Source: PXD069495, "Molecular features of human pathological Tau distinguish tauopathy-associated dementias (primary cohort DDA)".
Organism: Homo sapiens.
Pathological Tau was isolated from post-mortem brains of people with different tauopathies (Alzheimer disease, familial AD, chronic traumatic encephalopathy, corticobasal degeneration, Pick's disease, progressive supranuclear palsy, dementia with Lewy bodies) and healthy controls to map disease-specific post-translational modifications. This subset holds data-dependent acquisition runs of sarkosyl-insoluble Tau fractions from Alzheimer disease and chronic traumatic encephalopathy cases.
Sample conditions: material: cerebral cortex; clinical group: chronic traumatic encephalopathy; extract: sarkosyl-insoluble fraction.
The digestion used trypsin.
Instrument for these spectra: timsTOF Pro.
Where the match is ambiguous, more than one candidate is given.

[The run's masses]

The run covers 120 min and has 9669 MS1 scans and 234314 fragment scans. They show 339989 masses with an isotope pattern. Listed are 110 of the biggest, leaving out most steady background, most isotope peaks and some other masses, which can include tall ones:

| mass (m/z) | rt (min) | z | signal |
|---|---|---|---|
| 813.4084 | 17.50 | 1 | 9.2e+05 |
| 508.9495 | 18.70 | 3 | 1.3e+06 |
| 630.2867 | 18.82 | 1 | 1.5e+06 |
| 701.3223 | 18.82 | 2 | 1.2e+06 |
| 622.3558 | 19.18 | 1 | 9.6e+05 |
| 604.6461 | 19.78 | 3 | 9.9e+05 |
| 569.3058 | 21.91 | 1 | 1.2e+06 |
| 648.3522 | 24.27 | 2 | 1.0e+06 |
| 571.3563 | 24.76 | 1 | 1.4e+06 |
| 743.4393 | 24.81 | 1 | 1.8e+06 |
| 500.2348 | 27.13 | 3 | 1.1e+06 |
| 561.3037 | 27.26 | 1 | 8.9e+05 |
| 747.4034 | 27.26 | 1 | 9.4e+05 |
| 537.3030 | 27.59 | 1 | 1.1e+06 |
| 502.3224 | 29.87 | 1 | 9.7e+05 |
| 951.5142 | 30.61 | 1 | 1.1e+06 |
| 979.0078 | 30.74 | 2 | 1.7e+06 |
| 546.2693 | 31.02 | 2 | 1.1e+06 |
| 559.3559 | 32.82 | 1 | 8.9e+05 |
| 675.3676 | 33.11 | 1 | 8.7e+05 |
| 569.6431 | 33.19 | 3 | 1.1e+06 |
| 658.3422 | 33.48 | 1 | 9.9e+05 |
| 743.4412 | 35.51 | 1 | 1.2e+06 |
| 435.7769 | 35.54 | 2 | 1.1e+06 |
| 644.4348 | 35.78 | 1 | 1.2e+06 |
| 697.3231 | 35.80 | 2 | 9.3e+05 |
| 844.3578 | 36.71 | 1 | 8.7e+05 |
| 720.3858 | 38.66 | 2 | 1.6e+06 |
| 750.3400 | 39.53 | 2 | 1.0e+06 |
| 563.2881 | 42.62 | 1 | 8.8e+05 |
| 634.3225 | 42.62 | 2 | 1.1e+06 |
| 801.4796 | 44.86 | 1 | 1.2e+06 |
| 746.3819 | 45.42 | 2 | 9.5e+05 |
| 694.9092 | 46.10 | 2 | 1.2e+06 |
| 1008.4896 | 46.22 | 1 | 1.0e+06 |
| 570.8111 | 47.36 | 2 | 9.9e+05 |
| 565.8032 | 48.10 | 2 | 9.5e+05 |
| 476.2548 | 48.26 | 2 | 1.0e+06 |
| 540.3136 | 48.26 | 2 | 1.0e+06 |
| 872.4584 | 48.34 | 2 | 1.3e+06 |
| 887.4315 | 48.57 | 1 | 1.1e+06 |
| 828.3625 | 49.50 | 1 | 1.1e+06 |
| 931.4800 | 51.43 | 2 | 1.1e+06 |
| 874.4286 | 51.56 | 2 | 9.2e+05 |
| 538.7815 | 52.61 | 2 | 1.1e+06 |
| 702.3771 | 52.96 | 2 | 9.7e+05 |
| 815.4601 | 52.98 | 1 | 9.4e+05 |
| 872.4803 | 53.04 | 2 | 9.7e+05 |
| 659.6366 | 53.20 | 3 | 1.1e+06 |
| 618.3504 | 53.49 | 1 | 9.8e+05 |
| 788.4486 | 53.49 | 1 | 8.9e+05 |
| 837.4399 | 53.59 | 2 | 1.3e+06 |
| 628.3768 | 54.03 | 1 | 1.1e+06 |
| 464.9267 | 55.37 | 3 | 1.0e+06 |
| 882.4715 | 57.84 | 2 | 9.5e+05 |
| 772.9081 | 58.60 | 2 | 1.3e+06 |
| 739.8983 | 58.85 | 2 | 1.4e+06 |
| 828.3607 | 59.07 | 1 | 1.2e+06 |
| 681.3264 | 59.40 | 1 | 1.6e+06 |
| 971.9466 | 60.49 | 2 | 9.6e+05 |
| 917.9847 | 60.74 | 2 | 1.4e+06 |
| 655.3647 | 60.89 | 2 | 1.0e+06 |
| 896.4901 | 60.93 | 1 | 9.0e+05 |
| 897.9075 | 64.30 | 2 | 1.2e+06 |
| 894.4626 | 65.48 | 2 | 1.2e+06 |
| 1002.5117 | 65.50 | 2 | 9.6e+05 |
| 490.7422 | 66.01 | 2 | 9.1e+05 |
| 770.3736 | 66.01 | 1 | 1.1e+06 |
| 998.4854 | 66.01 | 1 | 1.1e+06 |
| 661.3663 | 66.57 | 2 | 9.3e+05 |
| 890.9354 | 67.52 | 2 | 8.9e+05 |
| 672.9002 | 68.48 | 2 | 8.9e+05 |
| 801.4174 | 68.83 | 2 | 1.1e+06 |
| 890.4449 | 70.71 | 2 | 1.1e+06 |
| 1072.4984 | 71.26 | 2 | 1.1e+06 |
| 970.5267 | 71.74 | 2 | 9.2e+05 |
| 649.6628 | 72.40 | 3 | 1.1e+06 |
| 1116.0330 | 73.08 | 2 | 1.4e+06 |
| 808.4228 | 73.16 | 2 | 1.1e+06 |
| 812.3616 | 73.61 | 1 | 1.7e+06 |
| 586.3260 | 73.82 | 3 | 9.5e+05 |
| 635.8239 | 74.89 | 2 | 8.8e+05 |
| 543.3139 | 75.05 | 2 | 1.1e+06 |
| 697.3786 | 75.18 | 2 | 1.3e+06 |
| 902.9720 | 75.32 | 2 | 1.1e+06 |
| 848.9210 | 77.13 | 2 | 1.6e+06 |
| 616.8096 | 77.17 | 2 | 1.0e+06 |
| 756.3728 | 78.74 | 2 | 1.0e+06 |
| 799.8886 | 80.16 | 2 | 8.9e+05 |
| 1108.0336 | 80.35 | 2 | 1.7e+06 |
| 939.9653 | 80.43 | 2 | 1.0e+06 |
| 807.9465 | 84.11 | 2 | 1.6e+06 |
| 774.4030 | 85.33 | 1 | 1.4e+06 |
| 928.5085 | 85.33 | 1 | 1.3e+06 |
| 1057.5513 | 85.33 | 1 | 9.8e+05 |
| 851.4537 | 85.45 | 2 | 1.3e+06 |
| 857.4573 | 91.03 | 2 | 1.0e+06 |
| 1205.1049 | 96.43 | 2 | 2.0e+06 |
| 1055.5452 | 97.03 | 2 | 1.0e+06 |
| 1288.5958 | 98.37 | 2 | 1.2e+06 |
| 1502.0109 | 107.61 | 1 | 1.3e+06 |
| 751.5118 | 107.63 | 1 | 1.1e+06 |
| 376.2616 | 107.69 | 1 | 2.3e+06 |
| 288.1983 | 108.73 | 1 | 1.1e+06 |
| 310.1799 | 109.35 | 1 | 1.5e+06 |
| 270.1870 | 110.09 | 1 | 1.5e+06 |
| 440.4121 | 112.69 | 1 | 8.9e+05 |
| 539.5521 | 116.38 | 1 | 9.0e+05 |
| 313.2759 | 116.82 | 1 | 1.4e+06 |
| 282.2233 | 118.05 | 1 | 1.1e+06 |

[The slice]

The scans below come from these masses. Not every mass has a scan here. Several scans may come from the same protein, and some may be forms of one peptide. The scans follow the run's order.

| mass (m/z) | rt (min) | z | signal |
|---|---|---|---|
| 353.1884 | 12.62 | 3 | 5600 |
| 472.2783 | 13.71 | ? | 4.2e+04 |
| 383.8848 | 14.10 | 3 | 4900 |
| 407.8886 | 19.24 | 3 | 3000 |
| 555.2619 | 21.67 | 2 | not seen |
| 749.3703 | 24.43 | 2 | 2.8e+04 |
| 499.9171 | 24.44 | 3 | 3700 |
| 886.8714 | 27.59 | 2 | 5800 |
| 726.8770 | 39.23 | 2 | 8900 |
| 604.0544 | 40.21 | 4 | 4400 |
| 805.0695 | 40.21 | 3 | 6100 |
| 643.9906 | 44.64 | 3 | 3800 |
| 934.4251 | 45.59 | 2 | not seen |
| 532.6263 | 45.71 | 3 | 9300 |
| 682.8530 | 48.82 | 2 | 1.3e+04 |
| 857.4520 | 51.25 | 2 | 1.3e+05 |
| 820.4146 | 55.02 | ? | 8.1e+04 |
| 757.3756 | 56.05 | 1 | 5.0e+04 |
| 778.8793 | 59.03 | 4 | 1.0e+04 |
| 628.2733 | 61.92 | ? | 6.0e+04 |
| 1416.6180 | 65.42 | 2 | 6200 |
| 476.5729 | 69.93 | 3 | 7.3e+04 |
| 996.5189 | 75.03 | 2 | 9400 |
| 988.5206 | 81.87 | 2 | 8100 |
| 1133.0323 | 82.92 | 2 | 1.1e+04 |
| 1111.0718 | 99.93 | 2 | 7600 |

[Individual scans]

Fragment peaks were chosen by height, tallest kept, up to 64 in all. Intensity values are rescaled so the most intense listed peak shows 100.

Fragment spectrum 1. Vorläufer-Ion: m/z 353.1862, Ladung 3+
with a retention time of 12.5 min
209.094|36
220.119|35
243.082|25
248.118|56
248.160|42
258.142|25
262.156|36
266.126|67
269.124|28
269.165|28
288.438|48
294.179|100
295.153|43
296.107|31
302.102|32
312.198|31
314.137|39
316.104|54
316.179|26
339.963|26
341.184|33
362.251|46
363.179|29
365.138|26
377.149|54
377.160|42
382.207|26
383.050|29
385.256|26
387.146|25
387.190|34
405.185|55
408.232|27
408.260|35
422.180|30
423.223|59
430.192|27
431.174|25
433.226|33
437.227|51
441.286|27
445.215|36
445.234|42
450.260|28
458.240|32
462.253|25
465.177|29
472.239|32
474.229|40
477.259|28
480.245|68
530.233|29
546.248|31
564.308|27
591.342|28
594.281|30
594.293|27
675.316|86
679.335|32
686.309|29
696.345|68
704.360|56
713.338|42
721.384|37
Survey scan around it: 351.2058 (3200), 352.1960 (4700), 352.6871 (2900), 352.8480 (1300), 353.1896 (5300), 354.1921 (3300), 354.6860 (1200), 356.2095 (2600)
Best hit: no reliable match

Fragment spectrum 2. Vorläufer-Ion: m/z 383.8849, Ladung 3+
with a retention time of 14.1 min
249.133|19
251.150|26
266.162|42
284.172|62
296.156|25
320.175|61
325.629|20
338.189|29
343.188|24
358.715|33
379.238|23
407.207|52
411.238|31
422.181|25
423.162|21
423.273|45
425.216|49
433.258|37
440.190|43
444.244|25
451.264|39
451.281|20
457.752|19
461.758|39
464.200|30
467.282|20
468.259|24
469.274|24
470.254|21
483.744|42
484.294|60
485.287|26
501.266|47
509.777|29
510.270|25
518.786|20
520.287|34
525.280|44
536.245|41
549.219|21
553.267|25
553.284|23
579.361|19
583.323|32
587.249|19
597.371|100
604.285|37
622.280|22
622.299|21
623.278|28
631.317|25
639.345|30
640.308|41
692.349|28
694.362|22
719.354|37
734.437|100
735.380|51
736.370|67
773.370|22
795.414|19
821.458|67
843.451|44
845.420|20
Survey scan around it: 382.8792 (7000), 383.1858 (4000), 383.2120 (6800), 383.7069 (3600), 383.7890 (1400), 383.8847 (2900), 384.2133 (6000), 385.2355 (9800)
Best hit: INTSHLSIHK
Conf.: high
Also possible: none found
Peak identities:
266.162  y2-H2O+
284.172  y2+
358.715  y6-H2O++
411.238  y7++
425.216  int SHLS
440.190  int NTSH
451.264  int HLSI
461.758  y8++
484.294  y4+
509.777  y9-H2O++
510.270  y9-NH3++
518.786  y9++
525.280  a5+
536.245  b5-NH3+
553.267  b5+
579.361  y5-H2O+
597.371  y5+
734.437  y6+
735.380  b7-H2O+
736.370  b7-NH3+
821.458  y7+

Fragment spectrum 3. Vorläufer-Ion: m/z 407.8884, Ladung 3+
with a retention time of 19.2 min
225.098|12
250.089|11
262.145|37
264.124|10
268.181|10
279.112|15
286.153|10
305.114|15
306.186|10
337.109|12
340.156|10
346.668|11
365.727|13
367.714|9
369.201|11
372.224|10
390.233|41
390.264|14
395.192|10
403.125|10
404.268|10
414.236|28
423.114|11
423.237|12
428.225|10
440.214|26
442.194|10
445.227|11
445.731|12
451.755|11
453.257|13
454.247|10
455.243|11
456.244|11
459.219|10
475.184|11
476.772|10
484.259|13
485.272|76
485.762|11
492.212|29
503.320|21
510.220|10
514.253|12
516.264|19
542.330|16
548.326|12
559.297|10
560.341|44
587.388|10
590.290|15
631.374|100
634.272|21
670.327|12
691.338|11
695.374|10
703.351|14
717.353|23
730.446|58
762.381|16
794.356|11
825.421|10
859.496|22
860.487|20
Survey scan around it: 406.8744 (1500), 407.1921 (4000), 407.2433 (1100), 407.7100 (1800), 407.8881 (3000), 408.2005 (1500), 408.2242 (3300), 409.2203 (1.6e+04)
Best hit: YAQEVAGLKDK
Conf.: high
Also possible: none found
Peak identities:
262.145  y2+
365.727  y7++
372.224  y3-H2O+
390.233  y3+
414.236  int GLKD
475.184  b4-NH3+
485.272  y9-H2O++
485.762  y9-NH3++
492.212  b4+
503.320  y4+
542.330  y5-H2O+
560.341  y5+
631.374  y6+
730.446  y7+
859.496  y8+

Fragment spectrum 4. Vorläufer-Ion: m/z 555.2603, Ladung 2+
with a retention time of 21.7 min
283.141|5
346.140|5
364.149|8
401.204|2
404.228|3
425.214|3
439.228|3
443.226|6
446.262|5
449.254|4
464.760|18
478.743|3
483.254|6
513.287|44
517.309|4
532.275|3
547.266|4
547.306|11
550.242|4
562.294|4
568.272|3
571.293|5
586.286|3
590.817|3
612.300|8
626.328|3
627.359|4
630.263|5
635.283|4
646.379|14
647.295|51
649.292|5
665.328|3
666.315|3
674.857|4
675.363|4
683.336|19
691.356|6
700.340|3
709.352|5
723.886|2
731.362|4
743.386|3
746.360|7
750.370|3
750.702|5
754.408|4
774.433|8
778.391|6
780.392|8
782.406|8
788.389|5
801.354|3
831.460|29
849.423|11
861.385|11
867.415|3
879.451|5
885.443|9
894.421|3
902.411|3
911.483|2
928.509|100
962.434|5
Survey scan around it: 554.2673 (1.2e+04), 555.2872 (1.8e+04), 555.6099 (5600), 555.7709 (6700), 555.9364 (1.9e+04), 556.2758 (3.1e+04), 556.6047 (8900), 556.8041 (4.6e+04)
Best hit: FTDVPSNC(pam)R
Conf.: fairly high
Also possible: none found
Peak identities:
346.140  b3-H2O+
364.149  b3+
550.242  y4+
630.263  y5-NH3+
746.360  y6+
861.385  y7+
962.434  y8+

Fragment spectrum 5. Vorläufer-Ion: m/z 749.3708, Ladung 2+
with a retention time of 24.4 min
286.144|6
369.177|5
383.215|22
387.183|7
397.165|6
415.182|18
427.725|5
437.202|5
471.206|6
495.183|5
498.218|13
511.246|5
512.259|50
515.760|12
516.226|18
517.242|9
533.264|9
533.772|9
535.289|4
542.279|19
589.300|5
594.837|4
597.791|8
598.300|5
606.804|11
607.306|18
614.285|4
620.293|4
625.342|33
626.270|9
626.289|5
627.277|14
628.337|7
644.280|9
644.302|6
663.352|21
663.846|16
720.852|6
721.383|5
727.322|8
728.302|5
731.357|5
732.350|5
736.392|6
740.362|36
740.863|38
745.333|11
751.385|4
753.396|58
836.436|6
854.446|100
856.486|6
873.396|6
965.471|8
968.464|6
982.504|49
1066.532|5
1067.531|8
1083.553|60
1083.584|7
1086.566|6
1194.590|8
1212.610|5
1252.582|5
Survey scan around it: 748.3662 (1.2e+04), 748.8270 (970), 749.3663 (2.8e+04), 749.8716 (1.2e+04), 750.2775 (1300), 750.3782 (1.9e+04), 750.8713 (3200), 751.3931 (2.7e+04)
Best hit: GDLETQTQLEHAR
Conf.: high
Also possible: none found
Peak identities:
286.144  b3+
383.215  y3+
397.165  b4-H2O+
415.182  b4+
427.725  y7++
498.218  b5-H2O+
512.259  y4+
516.226  b5+
533.772  y9-NH3++
542.279  y9++
597.791  y10-H2O++
598.300  y10-NH3++
606.804  y10++
625.342  y5+
626.270  b6-H2O+
644.280  b6+
663.352  y11++
720.852  y12++
727.322  b7-H2O+
728.302  b7-NH3+
740.362  parent-H2O++
740.863  parent-NH3++
745.333  b7+
753.396  y6+
836.436  y7-H2O+
854.446  y7+
873.396  b8+
965.471  y8-NH3+
968.464  b9-H2O+
982.504  y8+
1066.532  y9-NH3+
1083.553  y9+
1194.590  y10-H2O+
1212.610  y10+
1252.582  b11+

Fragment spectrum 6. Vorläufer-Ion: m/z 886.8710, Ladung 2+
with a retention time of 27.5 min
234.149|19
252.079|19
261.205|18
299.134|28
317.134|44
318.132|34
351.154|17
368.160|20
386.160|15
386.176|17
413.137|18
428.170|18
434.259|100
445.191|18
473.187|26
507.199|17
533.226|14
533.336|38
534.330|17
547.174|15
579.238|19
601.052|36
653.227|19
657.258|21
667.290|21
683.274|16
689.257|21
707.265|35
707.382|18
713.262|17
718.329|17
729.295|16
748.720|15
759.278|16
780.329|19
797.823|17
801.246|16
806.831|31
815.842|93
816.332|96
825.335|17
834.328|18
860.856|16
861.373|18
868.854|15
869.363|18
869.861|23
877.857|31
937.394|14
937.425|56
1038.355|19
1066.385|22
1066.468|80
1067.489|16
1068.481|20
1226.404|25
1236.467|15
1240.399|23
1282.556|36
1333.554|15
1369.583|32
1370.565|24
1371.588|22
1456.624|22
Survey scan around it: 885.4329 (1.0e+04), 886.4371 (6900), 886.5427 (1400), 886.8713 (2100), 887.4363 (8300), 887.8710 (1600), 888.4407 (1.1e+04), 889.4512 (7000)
Best hit: AAC(pam)SSSEEDDC(pam)VSLSK
Conf.: high
Also possible: none found
Peak identities:
234.149  y2+
434.259  y4+
473.187  b5-H2O+
533.336  y5+
689.257  b7-H2O+
707.265  b7+
707.382  y6+
806.831  y14-H2O++
815.842  y14++
877.857  parent-H2O++
937.425  y8+
1066.468  y9+
1240.399  b11+
1282.556  y11+
1369.583  y12+
1456.624  y13+

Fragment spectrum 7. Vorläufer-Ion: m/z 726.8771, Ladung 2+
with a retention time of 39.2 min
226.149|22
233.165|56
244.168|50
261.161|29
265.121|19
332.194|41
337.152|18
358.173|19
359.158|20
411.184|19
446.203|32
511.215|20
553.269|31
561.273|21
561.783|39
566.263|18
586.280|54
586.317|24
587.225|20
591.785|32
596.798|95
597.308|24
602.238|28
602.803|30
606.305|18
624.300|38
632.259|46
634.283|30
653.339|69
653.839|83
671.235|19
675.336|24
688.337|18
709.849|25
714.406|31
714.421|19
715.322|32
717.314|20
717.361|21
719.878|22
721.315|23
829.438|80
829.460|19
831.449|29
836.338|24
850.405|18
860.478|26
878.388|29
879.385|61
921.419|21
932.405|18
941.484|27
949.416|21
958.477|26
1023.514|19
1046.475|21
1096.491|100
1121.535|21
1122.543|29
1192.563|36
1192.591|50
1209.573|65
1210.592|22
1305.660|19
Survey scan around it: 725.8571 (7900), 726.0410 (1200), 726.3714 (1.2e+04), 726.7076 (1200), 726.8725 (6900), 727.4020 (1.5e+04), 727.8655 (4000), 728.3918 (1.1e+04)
Best hit: FLAYEDKNDIPK
Conf.: high
Also possible: none found
Peak identities:
233.165  a2+
244.168  y2+
261.161  b2+
332.194  b3+
358.173  int DKN
561.273  y9++
586.317  y5+
596.798  y10++
624.300  b5+
653.339  y11++
653.839  y11++ M+1
714.421  y6+
721.315  b6-H2O+
829.438  y7+
850.405  b7-NH3+
958.477  y8+
1096.491  b9+
1121.535  y9+
1122.543  y9+ M+1
1192.563  b10-NH3+
1192.591  y10+
1209.573  b10+
1305.660  y11+

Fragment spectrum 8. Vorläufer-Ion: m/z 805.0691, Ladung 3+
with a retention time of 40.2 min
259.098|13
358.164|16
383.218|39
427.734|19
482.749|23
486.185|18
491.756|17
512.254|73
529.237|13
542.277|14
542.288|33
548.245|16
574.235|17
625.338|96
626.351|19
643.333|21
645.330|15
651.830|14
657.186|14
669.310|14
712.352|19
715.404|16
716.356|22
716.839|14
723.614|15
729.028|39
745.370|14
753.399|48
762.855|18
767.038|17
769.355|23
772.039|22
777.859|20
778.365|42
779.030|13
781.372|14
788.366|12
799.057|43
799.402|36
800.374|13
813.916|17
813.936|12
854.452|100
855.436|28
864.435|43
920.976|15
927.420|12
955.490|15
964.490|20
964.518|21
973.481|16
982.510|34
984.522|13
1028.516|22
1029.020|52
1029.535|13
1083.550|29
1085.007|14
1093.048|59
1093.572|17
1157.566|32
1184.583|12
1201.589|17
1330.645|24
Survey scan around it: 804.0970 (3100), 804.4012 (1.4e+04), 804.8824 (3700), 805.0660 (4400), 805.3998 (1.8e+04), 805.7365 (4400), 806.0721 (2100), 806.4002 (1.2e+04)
Relative to scan 5, the neutral mass is about 915.46 Da heavier. The peaks in common include scan 5's y4+, y5+, y6+, y7+, y7++, y8+, y9+ and y9++. Moved by the same mass: scan 5's b3+ to 1201.589 (b11+ here), b4+ to 1330.645 (b12+ here).
Best hit: VEEESITKGDLETQTQLEHAR
Conf.: high
Also possible: none found
Peak identities:
358.164  b3+
383.218  y3+
427.734  y7++
482.749  y8-H2O++
491.756  y8++
512.254  y4+
542.277  y9++
574.235  b5+
625.338  y5+
669.310  b6-H2O+
712.352  y12-NH3++
716.356  b13++
729.028  y19+++
753.399  y6+
772.039  y20+++
788.366  b7+
799.057  parent-H2O+++
799.402  parent-NH3+++
854.452  y7+
855.436  y15-NH3++
955.490  b9-H2O+
964.490  y8-H2O+
973.481  b9+
982.510  y8+
1028.516  y18++
1029.020  y18++ M+1
1083.550  y9+
1093.048  y19++
1157.566  y20++
1184.583  b11-NH3+
1201.589  b11+
1330.645  b12+

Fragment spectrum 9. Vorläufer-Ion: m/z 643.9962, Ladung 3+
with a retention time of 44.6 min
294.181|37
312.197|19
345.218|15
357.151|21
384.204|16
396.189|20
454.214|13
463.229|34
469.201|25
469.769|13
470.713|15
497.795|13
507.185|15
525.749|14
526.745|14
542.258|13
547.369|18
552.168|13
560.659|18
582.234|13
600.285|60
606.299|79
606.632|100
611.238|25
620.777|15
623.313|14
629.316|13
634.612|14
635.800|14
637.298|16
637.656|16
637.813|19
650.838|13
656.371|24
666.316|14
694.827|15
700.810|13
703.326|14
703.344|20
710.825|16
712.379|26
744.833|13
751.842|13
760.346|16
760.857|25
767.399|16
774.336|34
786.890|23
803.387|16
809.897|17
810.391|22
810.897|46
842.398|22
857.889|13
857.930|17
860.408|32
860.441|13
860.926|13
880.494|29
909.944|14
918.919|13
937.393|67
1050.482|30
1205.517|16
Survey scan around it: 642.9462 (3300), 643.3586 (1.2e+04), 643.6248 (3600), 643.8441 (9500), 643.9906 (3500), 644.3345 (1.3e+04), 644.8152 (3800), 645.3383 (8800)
Best hit: LPTVNNQLIYC(pam)HSNSR
Conf.: high
Also possible: none found
Peak identities:
294.181  b3-H2O+
312.197  b3+
357.151  int NNQ
463.229  y4+
469.201  y7++
525.749  y8++
600.285  y5+
606.299  y15+++
606.632  y15+++ M+1
637.298  y10-H2O++
637.813  y10-NH3++
694.827  y11-NH3++
703.344  y11++
751.842  y12-NH3++
760.346  y12++
767.399  b7+
774.336  y6+
809.897  y13++
860.408  y14++
880.494  b8+
937.393  y7+
1050.482  y8+

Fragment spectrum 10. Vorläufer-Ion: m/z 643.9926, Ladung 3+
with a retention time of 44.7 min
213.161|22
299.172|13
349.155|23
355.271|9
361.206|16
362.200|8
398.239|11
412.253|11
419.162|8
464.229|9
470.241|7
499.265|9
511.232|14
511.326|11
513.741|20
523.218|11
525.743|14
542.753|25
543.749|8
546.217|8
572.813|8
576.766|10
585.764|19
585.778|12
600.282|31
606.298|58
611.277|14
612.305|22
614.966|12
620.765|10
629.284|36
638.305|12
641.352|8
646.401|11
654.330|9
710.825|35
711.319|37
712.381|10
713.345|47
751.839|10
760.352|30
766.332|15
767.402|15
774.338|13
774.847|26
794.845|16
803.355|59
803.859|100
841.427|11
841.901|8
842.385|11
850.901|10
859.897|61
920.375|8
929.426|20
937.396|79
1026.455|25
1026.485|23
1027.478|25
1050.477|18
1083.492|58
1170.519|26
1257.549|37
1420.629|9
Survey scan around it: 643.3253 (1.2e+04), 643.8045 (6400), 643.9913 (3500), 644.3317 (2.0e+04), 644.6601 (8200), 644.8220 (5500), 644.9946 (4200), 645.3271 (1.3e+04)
The same precursor as scan 9 and at about the same time. Recurring here: that scan's b7+, y5+, y6+, y7+, y8+, y8++, y12++ and y15+++.
Best hit: LPTVNNQLIYC(pam)HSNSR
Conf.: fairly high
Also possible: none found
Peak identities:
525.743  y8++
600.282  y5+
606.298  y15+++
638.305  parent-NH3+++
751.839  y12-NH3++
760.352  y12++
767.402  b7+
774.338  y6+
920.375  y7-NH3+
937.396  y7+
1050.477  y8+
Probable co-eluting peptide: IVIGQYSSGPSETNHWR (3+), giving b2+ 213.161, b5+ 511.326, y5+ 713.345, y6+ 842.385, y7+ 929.426, y9+ 1083.492, y12+ 1420.629

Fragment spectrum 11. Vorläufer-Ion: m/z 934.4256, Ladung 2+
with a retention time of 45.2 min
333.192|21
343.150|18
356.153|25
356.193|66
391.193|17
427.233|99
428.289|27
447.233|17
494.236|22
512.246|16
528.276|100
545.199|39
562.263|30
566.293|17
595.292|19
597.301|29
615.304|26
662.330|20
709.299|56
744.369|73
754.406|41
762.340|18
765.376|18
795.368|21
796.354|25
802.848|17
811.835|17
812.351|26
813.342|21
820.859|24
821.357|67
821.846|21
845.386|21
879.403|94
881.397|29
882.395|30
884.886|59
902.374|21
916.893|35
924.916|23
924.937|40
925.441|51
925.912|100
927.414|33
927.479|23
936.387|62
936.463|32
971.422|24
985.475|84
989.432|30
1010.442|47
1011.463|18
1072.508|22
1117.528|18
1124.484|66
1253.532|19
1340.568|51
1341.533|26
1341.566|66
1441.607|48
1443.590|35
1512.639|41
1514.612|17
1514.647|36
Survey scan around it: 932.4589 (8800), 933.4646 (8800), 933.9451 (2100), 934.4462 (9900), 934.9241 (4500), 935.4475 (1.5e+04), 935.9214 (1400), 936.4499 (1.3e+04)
Best hit: VQQATSENMGLM(ox)DNWK
Conf.: high
Also possible: none found
Peak identities:
333.192  y2+
356.193  b3+
427.233  b4+
447.233  y3+
528.276  b5+
562.263  y4+
597.301  b6-H2O+
615.304  b6+
709.299  y5+
812.351  y14-NH3++
820.859  y14++
879.403  y7+
884.886  y15++
925.912  parent-NH3++
971.422  b9-H2O+
989.432  b9+
1010.442  y8+
1124.484  y9+
1253.532  y10+
1340.568  y11+
1341.566  y11+ M+1
1441.607  y12+
1512.639  y13+

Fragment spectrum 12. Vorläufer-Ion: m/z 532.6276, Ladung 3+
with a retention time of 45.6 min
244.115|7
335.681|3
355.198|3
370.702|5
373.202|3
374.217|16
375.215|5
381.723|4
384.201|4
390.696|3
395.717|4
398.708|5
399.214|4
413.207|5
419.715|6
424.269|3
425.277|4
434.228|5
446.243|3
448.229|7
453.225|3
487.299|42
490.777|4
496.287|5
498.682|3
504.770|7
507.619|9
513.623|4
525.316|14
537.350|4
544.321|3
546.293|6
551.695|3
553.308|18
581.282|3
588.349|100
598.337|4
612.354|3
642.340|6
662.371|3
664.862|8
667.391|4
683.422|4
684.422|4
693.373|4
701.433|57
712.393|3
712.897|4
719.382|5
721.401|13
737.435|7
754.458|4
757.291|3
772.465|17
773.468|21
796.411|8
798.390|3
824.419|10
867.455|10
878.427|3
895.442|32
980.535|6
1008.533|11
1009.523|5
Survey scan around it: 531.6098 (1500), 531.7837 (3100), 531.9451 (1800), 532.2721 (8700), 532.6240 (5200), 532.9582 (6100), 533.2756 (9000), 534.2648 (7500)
Best hit: GPLREPC(pam)ALTLAQR
Conf.: high
Also possible: none found
Peak identities:
374.217  y3+
424.269  b4+
448.229  b8++
487.299  y4+
496.287  int PLRE
504.770  b9++
513.623  y13+++
525.316  a5+
546.293  b10-H2O++
553.308  b5+
588.349  y5+
664.862  y11++
683.422  y6-H2O+
701.433  y6+
712.393  y12-H2O++
712.897  y12-NH3++
721.401  y12++
754.458  y7-H2O+
772.465  y7+
796.411  a7+
824.419  b7+
867.455  a8+
878.427  b8-NH3+
895.442  b8+
980.535  a9+
1008.533  b9+

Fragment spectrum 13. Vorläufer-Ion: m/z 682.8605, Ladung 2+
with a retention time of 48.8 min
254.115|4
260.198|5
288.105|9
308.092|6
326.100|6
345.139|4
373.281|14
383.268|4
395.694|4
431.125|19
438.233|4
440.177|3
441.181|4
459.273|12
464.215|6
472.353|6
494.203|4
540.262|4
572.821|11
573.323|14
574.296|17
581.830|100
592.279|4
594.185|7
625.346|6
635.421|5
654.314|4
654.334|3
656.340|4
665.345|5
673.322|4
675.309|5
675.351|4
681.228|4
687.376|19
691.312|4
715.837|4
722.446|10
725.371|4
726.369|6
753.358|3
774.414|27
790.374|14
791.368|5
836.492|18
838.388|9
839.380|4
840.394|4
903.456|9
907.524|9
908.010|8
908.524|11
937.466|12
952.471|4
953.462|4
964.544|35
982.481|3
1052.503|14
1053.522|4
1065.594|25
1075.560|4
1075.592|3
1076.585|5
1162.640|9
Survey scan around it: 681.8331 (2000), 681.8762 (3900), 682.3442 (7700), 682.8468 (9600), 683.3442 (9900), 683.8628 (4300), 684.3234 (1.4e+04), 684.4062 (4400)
Best hit: DSPTGANSYVIIK
Conf.: high
Also possible: none found
Peak identities:
260.198  y2+
373.281  y3+
440.177  b5-H2O+
464.215  int NSYV
472.353  y4+
572.821  y11-H2O++
573.323  y11-NH3++
581.830  y11++
625.346  y12++
635.421  y5+
722.446  y6+
836.492  y7+
907.524  y8+
964.544  y9+
1065.594  y10+
1162.640  y11+

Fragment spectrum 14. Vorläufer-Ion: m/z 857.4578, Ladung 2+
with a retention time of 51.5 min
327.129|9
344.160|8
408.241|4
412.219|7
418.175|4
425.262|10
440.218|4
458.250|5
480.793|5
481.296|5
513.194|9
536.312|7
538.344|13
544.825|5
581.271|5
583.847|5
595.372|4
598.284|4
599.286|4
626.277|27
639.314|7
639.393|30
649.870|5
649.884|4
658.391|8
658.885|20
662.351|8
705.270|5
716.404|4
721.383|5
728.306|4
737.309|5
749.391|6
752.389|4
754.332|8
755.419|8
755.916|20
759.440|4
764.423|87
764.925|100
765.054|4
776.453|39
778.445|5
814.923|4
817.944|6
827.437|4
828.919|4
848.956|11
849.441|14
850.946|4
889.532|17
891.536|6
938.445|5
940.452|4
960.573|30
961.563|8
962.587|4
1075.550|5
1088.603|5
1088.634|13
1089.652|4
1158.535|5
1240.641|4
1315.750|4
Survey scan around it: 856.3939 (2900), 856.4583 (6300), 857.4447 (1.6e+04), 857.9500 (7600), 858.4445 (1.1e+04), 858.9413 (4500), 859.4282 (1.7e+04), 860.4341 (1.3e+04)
Best hit: ADPDNLQALHTLHLR
Conf.: high
Also possible: none found
Peak identities:
327.129  int PDN
408.241  y3-NH3+
425.262  y3+
480.793  y8++
481.296  y8++ M+1
513.194  b5+
536.312  y9-NH3++
538.344  y4+
544.825  y9++
598.284  a6+
626.277  b6+
639.314  int PDNLQA
639.393  y5+
649.870  y11-NH3++
658.391  y11++
737.309  b7-NH3+
754.332  b7+
755.419  y13-H2O++
755.916  y13-NH3++
764.423  y13++
764.925  y13++ M+1
776.453  y6+
889.532  y7+
938.445  b9+
960.573  y8+
1088.634  y9+
1315.750  y11+

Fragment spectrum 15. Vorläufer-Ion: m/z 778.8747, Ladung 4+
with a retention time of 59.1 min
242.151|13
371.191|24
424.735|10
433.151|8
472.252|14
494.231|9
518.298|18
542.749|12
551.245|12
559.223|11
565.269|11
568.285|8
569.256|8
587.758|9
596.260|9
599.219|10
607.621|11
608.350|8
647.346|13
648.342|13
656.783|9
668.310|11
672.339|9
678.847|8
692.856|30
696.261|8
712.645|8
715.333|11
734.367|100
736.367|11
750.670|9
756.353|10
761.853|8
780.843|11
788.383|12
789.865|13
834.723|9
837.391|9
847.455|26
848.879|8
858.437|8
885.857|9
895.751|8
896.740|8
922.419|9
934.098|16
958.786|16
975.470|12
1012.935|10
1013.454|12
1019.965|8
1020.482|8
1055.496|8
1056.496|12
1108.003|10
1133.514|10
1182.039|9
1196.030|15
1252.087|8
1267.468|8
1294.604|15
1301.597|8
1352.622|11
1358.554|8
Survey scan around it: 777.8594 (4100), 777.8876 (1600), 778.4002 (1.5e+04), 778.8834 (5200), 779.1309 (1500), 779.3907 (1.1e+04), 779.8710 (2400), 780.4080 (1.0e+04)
Best hit: LQAVEALC(pam)SSQHTHMIESNDISEETIR
Conf.: fairly high
Also possible: none found
Peak identities:
242.151  b2+
371.191  int AVEA
518.298  y4+
607.621  b16+++
647.346  y5+
734.367  y6+
837.391  y14++
847.455  y7+
934.098  y24+++
975.470  b17++
1020.482  y17++
1055.496  y18-NH3++
1056.496  b10-NH3+
1133.514  b20++

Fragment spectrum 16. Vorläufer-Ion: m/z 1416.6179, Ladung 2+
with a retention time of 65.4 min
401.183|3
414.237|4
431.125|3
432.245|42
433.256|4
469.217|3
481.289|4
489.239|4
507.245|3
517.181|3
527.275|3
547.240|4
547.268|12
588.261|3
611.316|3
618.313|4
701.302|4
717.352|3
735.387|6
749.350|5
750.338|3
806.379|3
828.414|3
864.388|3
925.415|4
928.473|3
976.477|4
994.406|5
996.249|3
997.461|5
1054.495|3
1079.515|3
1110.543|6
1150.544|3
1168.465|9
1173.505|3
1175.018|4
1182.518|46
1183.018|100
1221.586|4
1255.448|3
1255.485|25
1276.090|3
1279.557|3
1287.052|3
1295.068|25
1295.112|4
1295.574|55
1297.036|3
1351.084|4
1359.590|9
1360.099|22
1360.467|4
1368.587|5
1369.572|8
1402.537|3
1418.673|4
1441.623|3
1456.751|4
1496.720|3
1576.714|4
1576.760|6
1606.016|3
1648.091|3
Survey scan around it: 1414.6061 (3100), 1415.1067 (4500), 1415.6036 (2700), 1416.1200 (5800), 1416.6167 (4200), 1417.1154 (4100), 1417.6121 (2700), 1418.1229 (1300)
Best hit: (carb)-AEPQPPSGGLTDEAALSC(pam)C(pam)SDADPSTK
Conf.: very low
Also possible: none found
Peak identities:
414.237  y4-H2O+
432.245  y4+
547.268  y5+
618.313  y6+
750.338  b7+
864.388  b9+
994.406  y9+
1168.465  y10+
1173.505  y23-H2O++
1182.518  y23++
1183.018  y23++ M+1
1255.485  y11+
1295.068  y25++
1295.574  y25++ M+1
1351.084  y26-NH3++
1359.590  y26++
1360.099  y26++ M+1
1368.587  y12+

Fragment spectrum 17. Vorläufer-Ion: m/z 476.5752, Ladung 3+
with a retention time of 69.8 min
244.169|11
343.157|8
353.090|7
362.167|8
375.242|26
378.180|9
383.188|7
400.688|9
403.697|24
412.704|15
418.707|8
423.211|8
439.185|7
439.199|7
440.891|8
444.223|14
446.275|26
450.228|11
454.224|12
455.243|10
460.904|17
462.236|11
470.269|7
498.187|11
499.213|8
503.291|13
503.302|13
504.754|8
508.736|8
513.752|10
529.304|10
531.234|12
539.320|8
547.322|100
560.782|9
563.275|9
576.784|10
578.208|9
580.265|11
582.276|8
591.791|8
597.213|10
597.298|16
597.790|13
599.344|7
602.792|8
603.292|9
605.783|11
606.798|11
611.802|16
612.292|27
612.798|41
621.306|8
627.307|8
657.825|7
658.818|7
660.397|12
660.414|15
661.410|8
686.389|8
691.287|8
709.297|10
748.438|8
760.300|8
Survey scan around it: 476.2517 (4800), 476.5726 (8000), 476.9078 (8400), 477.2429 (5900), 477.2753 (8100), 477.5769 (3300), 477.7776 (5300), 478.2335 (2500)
Best hit: unassigned

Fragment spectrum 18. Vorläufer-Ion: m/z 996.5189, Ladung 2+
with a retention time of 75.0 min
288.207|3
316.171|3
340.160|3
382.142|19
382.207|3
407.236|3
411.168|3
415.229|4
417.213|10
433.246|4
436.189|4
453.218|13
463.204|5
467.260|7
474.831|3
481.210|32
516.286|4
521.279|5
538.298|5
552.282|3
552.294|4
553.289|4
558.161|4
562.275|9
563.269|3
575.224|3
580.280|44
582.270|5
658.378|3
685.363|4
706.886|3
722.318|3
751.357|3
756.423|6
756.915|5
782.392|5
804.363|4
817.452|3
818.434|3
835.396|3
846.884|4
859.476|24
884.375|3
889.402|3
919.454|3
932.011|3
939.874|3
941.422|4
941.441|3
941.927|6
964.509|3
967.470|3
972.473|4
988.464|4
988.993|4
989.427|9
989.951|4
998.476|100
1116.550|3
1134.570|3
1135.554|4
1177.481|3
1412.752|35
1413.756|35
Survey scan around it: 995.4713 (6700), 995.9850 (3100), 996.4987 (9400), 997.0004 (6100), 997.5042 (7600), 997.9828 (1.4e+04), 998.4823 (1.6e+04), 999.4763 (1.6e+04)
Best hit: M(ox)SFVVPNQTLPQLNIM(ox)K
Conf.: fairly high
Also possible: none found
Peak identities:
382.142  b3+
407.236  y3+
417.213  b4-CH4SO+
433.246  int SFVV
453.218  a4+
463.204  b4-H2O+
481.210  b4+
516.286  b5-CH4SO+
521.279  y4+
562.275  b5-H2O+
580.280  b5+
706.886  y12++
756.423  y13++
859.476  y7+
919.454  b8+
1116.550  b10-NH3+
1412.752  y12+
1413.756  y12+ M+1

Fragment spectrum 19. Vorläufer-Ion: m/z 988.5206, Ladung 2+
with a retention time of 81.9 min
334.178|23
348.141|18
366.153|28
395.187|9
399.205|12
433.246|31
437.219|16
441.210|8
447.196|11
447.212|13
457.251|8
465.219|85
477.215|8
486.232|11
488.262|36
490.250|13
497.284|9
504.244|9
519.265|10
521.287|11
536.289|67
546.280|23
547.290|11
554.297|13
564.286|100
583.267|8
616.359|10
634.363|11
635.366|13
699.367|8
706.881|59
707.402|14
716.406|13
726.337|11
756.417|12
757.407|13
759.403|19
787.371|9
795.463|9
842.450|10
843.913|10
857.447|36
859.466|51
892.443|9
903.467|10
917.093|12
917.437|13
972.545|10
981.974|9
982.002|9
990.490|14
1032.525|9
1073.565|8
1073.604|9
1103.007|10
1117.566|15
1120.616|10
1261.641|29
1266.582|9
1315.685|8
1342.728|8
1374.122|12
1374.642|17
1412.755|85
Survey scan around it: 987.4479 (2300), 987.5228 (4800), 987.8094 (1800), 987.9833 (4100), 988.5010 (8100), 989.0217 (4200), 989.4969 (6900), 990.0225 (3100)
Relative to scan 18, the neutral mass is about 16.00 Da lighter. Recurring here: that scan's y7+, y12+, y12++ and y13++. Shifted by that mass: that scan's b3+ to 366.153, b4+ to 465.219, b5+ to 564.286.
Best hit: MSFVVPNQTLPQLNIM(ox)K
Conf.: high
Also possible: none found
Peak identities:
334.178  int SFV
348.141  b3-H2O+
366.153  b3+
433.246  int SFVV
437.219  a4+
441.210  int PNQT
447.212  b4-H2O+
465.219  b4+
504.244  y4-NH3+
536.289  a5+
546.280  b5-H2O+
554.297  int PNQTL
564.286  b5+
634.363  y5+
706.881  y12++
756.417  y13++
842.450  y7-NH3+
859.466  y7+
972.545  y8+
1073.604  y9+
1117.566  b10+
1315.685  y11+
1412.755  y12+

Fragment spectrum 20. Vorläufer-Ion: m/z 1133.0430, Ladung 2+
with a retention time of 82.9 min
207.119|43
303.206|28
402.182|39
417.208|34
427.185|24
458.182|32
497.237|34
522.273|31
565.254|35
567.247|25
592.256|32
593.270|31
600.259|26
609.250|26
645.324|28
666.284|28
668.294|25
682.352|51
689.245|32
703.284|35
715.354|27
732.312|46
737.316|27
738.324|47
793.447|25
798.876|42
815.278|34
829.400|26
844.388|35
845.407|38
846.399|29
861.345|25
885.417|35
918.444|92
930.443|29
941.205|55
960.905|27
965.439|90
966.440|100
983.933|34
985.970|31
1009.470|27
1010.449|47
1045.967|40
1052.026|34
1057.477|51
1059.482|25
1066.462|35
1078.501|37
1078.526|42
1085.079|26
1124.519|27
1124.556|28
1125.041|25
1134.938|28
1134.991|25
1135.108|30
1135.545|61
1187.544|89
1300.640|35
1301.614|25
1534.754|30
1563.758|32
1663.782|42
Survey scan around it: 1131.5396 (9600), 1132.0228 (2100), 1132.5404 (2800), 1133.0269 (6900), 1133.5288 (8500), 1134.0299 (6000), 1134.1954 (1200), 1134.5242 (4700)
Best hit: C(pam)VQEAEETLLIDIASNSGC(pam)K
Conf.: fairly high
Also possible: none found
Peak identities:
402.182  b3+
666.284  y6+
737.316  y7+
965.439  y9+
966.440  y9+ M+1
1078.526  y10+
1124.519  parent-NH3++
1187.544  b10+
1300.640  b11+
1534.754  y14+

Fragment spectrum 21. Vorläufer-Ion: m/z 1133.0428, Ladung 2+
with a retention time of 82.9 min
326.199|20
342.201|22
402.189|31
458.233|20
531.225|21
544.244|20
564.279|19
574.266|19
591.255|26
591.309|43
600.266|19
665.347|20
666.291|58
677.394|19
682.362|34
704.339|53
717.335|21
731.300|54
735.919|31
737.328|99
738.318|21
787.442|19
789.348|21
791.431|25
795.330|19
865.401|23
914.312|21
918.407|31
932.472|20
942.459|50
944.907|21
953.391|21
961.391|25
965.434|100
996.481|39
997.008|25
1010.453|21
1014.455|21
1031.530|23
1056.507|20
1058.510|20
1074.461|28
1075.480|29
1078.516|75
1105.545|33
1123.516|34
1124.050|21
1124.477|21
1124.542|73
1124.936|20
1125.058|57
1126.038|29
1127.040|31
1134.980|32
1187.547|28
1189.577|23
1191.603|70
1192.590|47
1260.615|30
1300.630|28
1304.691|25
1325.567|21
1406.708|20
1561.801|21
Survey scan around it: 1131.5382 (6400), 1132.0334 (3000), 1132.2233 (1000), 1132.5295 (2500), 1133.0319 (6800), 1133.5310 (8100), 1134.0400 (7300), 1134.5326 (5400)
The same precursor as scan 20 and at about the same time. Shared peaks include scan 20's b10+, b11+, y6+, y7+, y9+ and y10+.
Best hit: C(pam)VQEAEETLLIDIASNSGC(pam)K
Conf.: high
Also possible: none found
Peak identities:
342.201  int LID
531.225  b4+
666.291  y6+
731.300  b6+
737.328  y7+
932.472  y17++
961.391  b8+
965.434  y9+
996.481  y18++
1074.461  b9+
1078.516  y10+
1124.050  parent-H2O++
1124.542  parent-NH3++
1187.547  b10+
1191.603  y11+
1300.630  b11+
1304.691  y12+

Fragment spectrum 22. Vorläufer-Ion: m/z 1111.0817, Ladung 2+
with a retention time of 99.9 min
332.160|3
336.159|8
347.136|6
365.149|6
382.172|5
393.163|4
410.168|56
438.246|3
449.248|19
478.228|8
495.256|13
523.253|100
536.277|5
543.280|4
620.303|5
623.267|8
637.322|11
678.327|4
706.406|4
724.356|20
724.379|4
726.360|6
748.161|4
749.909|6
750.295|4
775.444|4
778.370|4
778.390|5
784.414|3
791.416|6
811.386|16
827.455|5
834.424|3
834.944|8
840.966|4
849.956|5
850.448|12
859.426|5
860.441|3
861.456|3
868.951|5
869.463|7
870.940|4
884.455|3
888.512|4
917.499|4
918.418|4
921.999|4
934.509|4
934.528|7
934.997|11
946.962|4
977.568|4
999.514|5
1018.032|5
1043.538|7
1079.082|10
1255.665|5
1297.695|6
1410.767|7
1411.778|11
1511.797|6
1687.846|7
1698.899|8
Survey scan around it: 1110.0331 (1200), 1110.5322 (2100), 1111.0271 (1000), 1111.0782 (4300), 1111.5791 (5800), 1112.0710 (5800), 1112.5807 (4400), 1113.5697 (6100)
Best hit: (pyro)-QPSNLPGTVAVHILSSTSLM(ox)AV
Conf.: high
Also possible: none found
Peak identities:
336.159  y3+
382.172  a4+
410.168  b4+
449.248  y4+
495.256  a5+
523.253  b5+
536.277  y5+
620.303  b6+
637.322  y6+
724.356  y7+
778.370  b8+
784.414  b16-NH3++
811.386  y8+
834.944  b17-NH3++
840.966  y17-H2O++
849.956  y17++
859.426  b9-H2O+
934.509  b19-H2O++
934.997  b19-NH3++
1043.538  b21-H2O++
1079.082  parent-CH4SO++
1255.665  y12-H2O+
1297.695  b13+
1410.767  b14+
1411.778  b14+ M+1
1698.899  y17+

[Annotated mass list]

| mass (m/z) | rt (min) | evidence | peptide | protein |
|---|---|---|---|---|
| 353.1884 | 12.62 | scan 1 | not assigned | - |
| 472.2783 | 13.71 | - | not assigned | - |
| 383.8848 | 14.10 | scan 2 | INTSHLSIHK | CAPN5 |
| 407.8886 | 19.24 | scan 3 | YAQEVAGLKDK | CLIP2 |
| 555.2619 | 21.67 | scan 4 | FTDVPSNC(pam)R | CAPN5 |
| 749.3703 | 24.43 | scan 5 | GDLETQTQLEHAR | CLIP2 |
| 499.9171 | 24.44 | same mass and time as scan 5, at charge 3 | GDLETQTQLEHAR | CLIP2 |
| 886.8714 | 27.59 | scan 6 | AAC(pam)SSSEEDDC(pam)VSLSK | MTFR1L |
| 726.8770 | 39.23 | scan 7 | FLAYEDKNDIPK | GLO1 |
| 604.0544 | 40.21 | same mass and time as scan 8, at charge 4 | VEEESITKGDLETQTQLEHAR | CLIP2 |
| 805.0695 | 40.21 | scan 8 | VEEESITKGDLETQTQLEHAR | CLIP2 |
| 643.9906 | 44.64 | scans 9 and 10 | LPTVNNQLIYC(pam)HSNSR | CAPN5 |
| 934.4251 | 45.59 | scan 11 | VQQATSENMGLM(ox)DNWK | CLIP2 |
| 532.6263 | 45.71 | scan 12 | GPLREPC(pam)ALTLAQR | OCRL |
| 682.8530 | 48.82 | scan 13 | DSPTGANSYVIIK | CAPN5 |
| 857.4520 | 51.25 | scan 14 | ADPDNLQALHTLHLR | CAPN5 |
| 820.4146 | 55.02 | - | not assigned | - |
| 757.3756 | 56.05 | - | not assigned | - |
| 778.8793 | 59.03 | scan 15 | LQAVEALC(pam)SSQHTHMIESNDISEETIR | CLIP2 |
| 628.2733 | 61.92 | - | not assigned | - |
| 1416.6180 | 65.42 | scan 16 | (carb)-AEPQPPSGGLTDEAALSC(pam)C(pam)SDADPSTK (only a guess) | GLO1, if the peptide is right |
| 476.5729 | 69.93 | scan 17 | not assigned | - |
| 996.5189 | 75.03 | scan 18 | M(ox)SFVVPNQTLPQLNIM(ox)K | OCRL |
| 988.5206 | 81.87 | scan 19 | MSFVVPNQTLPQLNIM(ox)K | OCRL |
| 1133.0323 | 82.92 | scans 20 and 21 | C(pam)VQEAEETLLIDIASNSGC(pam)K | OCRL |
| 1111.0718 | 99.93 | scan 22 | (pyro)-QPSNLPGTVAVHILSSTSLM(ox)AV | CAPN5 |

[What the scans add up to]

- Scans 2, 4, 9, 10, 13, 14 and 22: 6 peptides of Calpain-5 (CAPN5, O15484). These scans cover residues 140-155, 343-352, 488-496, 531-543, 599-613 and 619-640 of its 640 residues.
- Scans 3, 5, 8, 11 and 15: 5 peptides of CAP-Gly domain-containing linker protein 2 (CLIP2, Q9UDT6). These scans cover residues 449-469, 588-614 and 794-820 of its 1046 residues.
- Scans 12, 18, 19, 20 and 21: 3 peptides of Inositol polyphosphate 5-phosphatase OCRL (OCRL, Q01968). These scans cover residues 22-35, 64-83 and 397-413 of its 901 residues.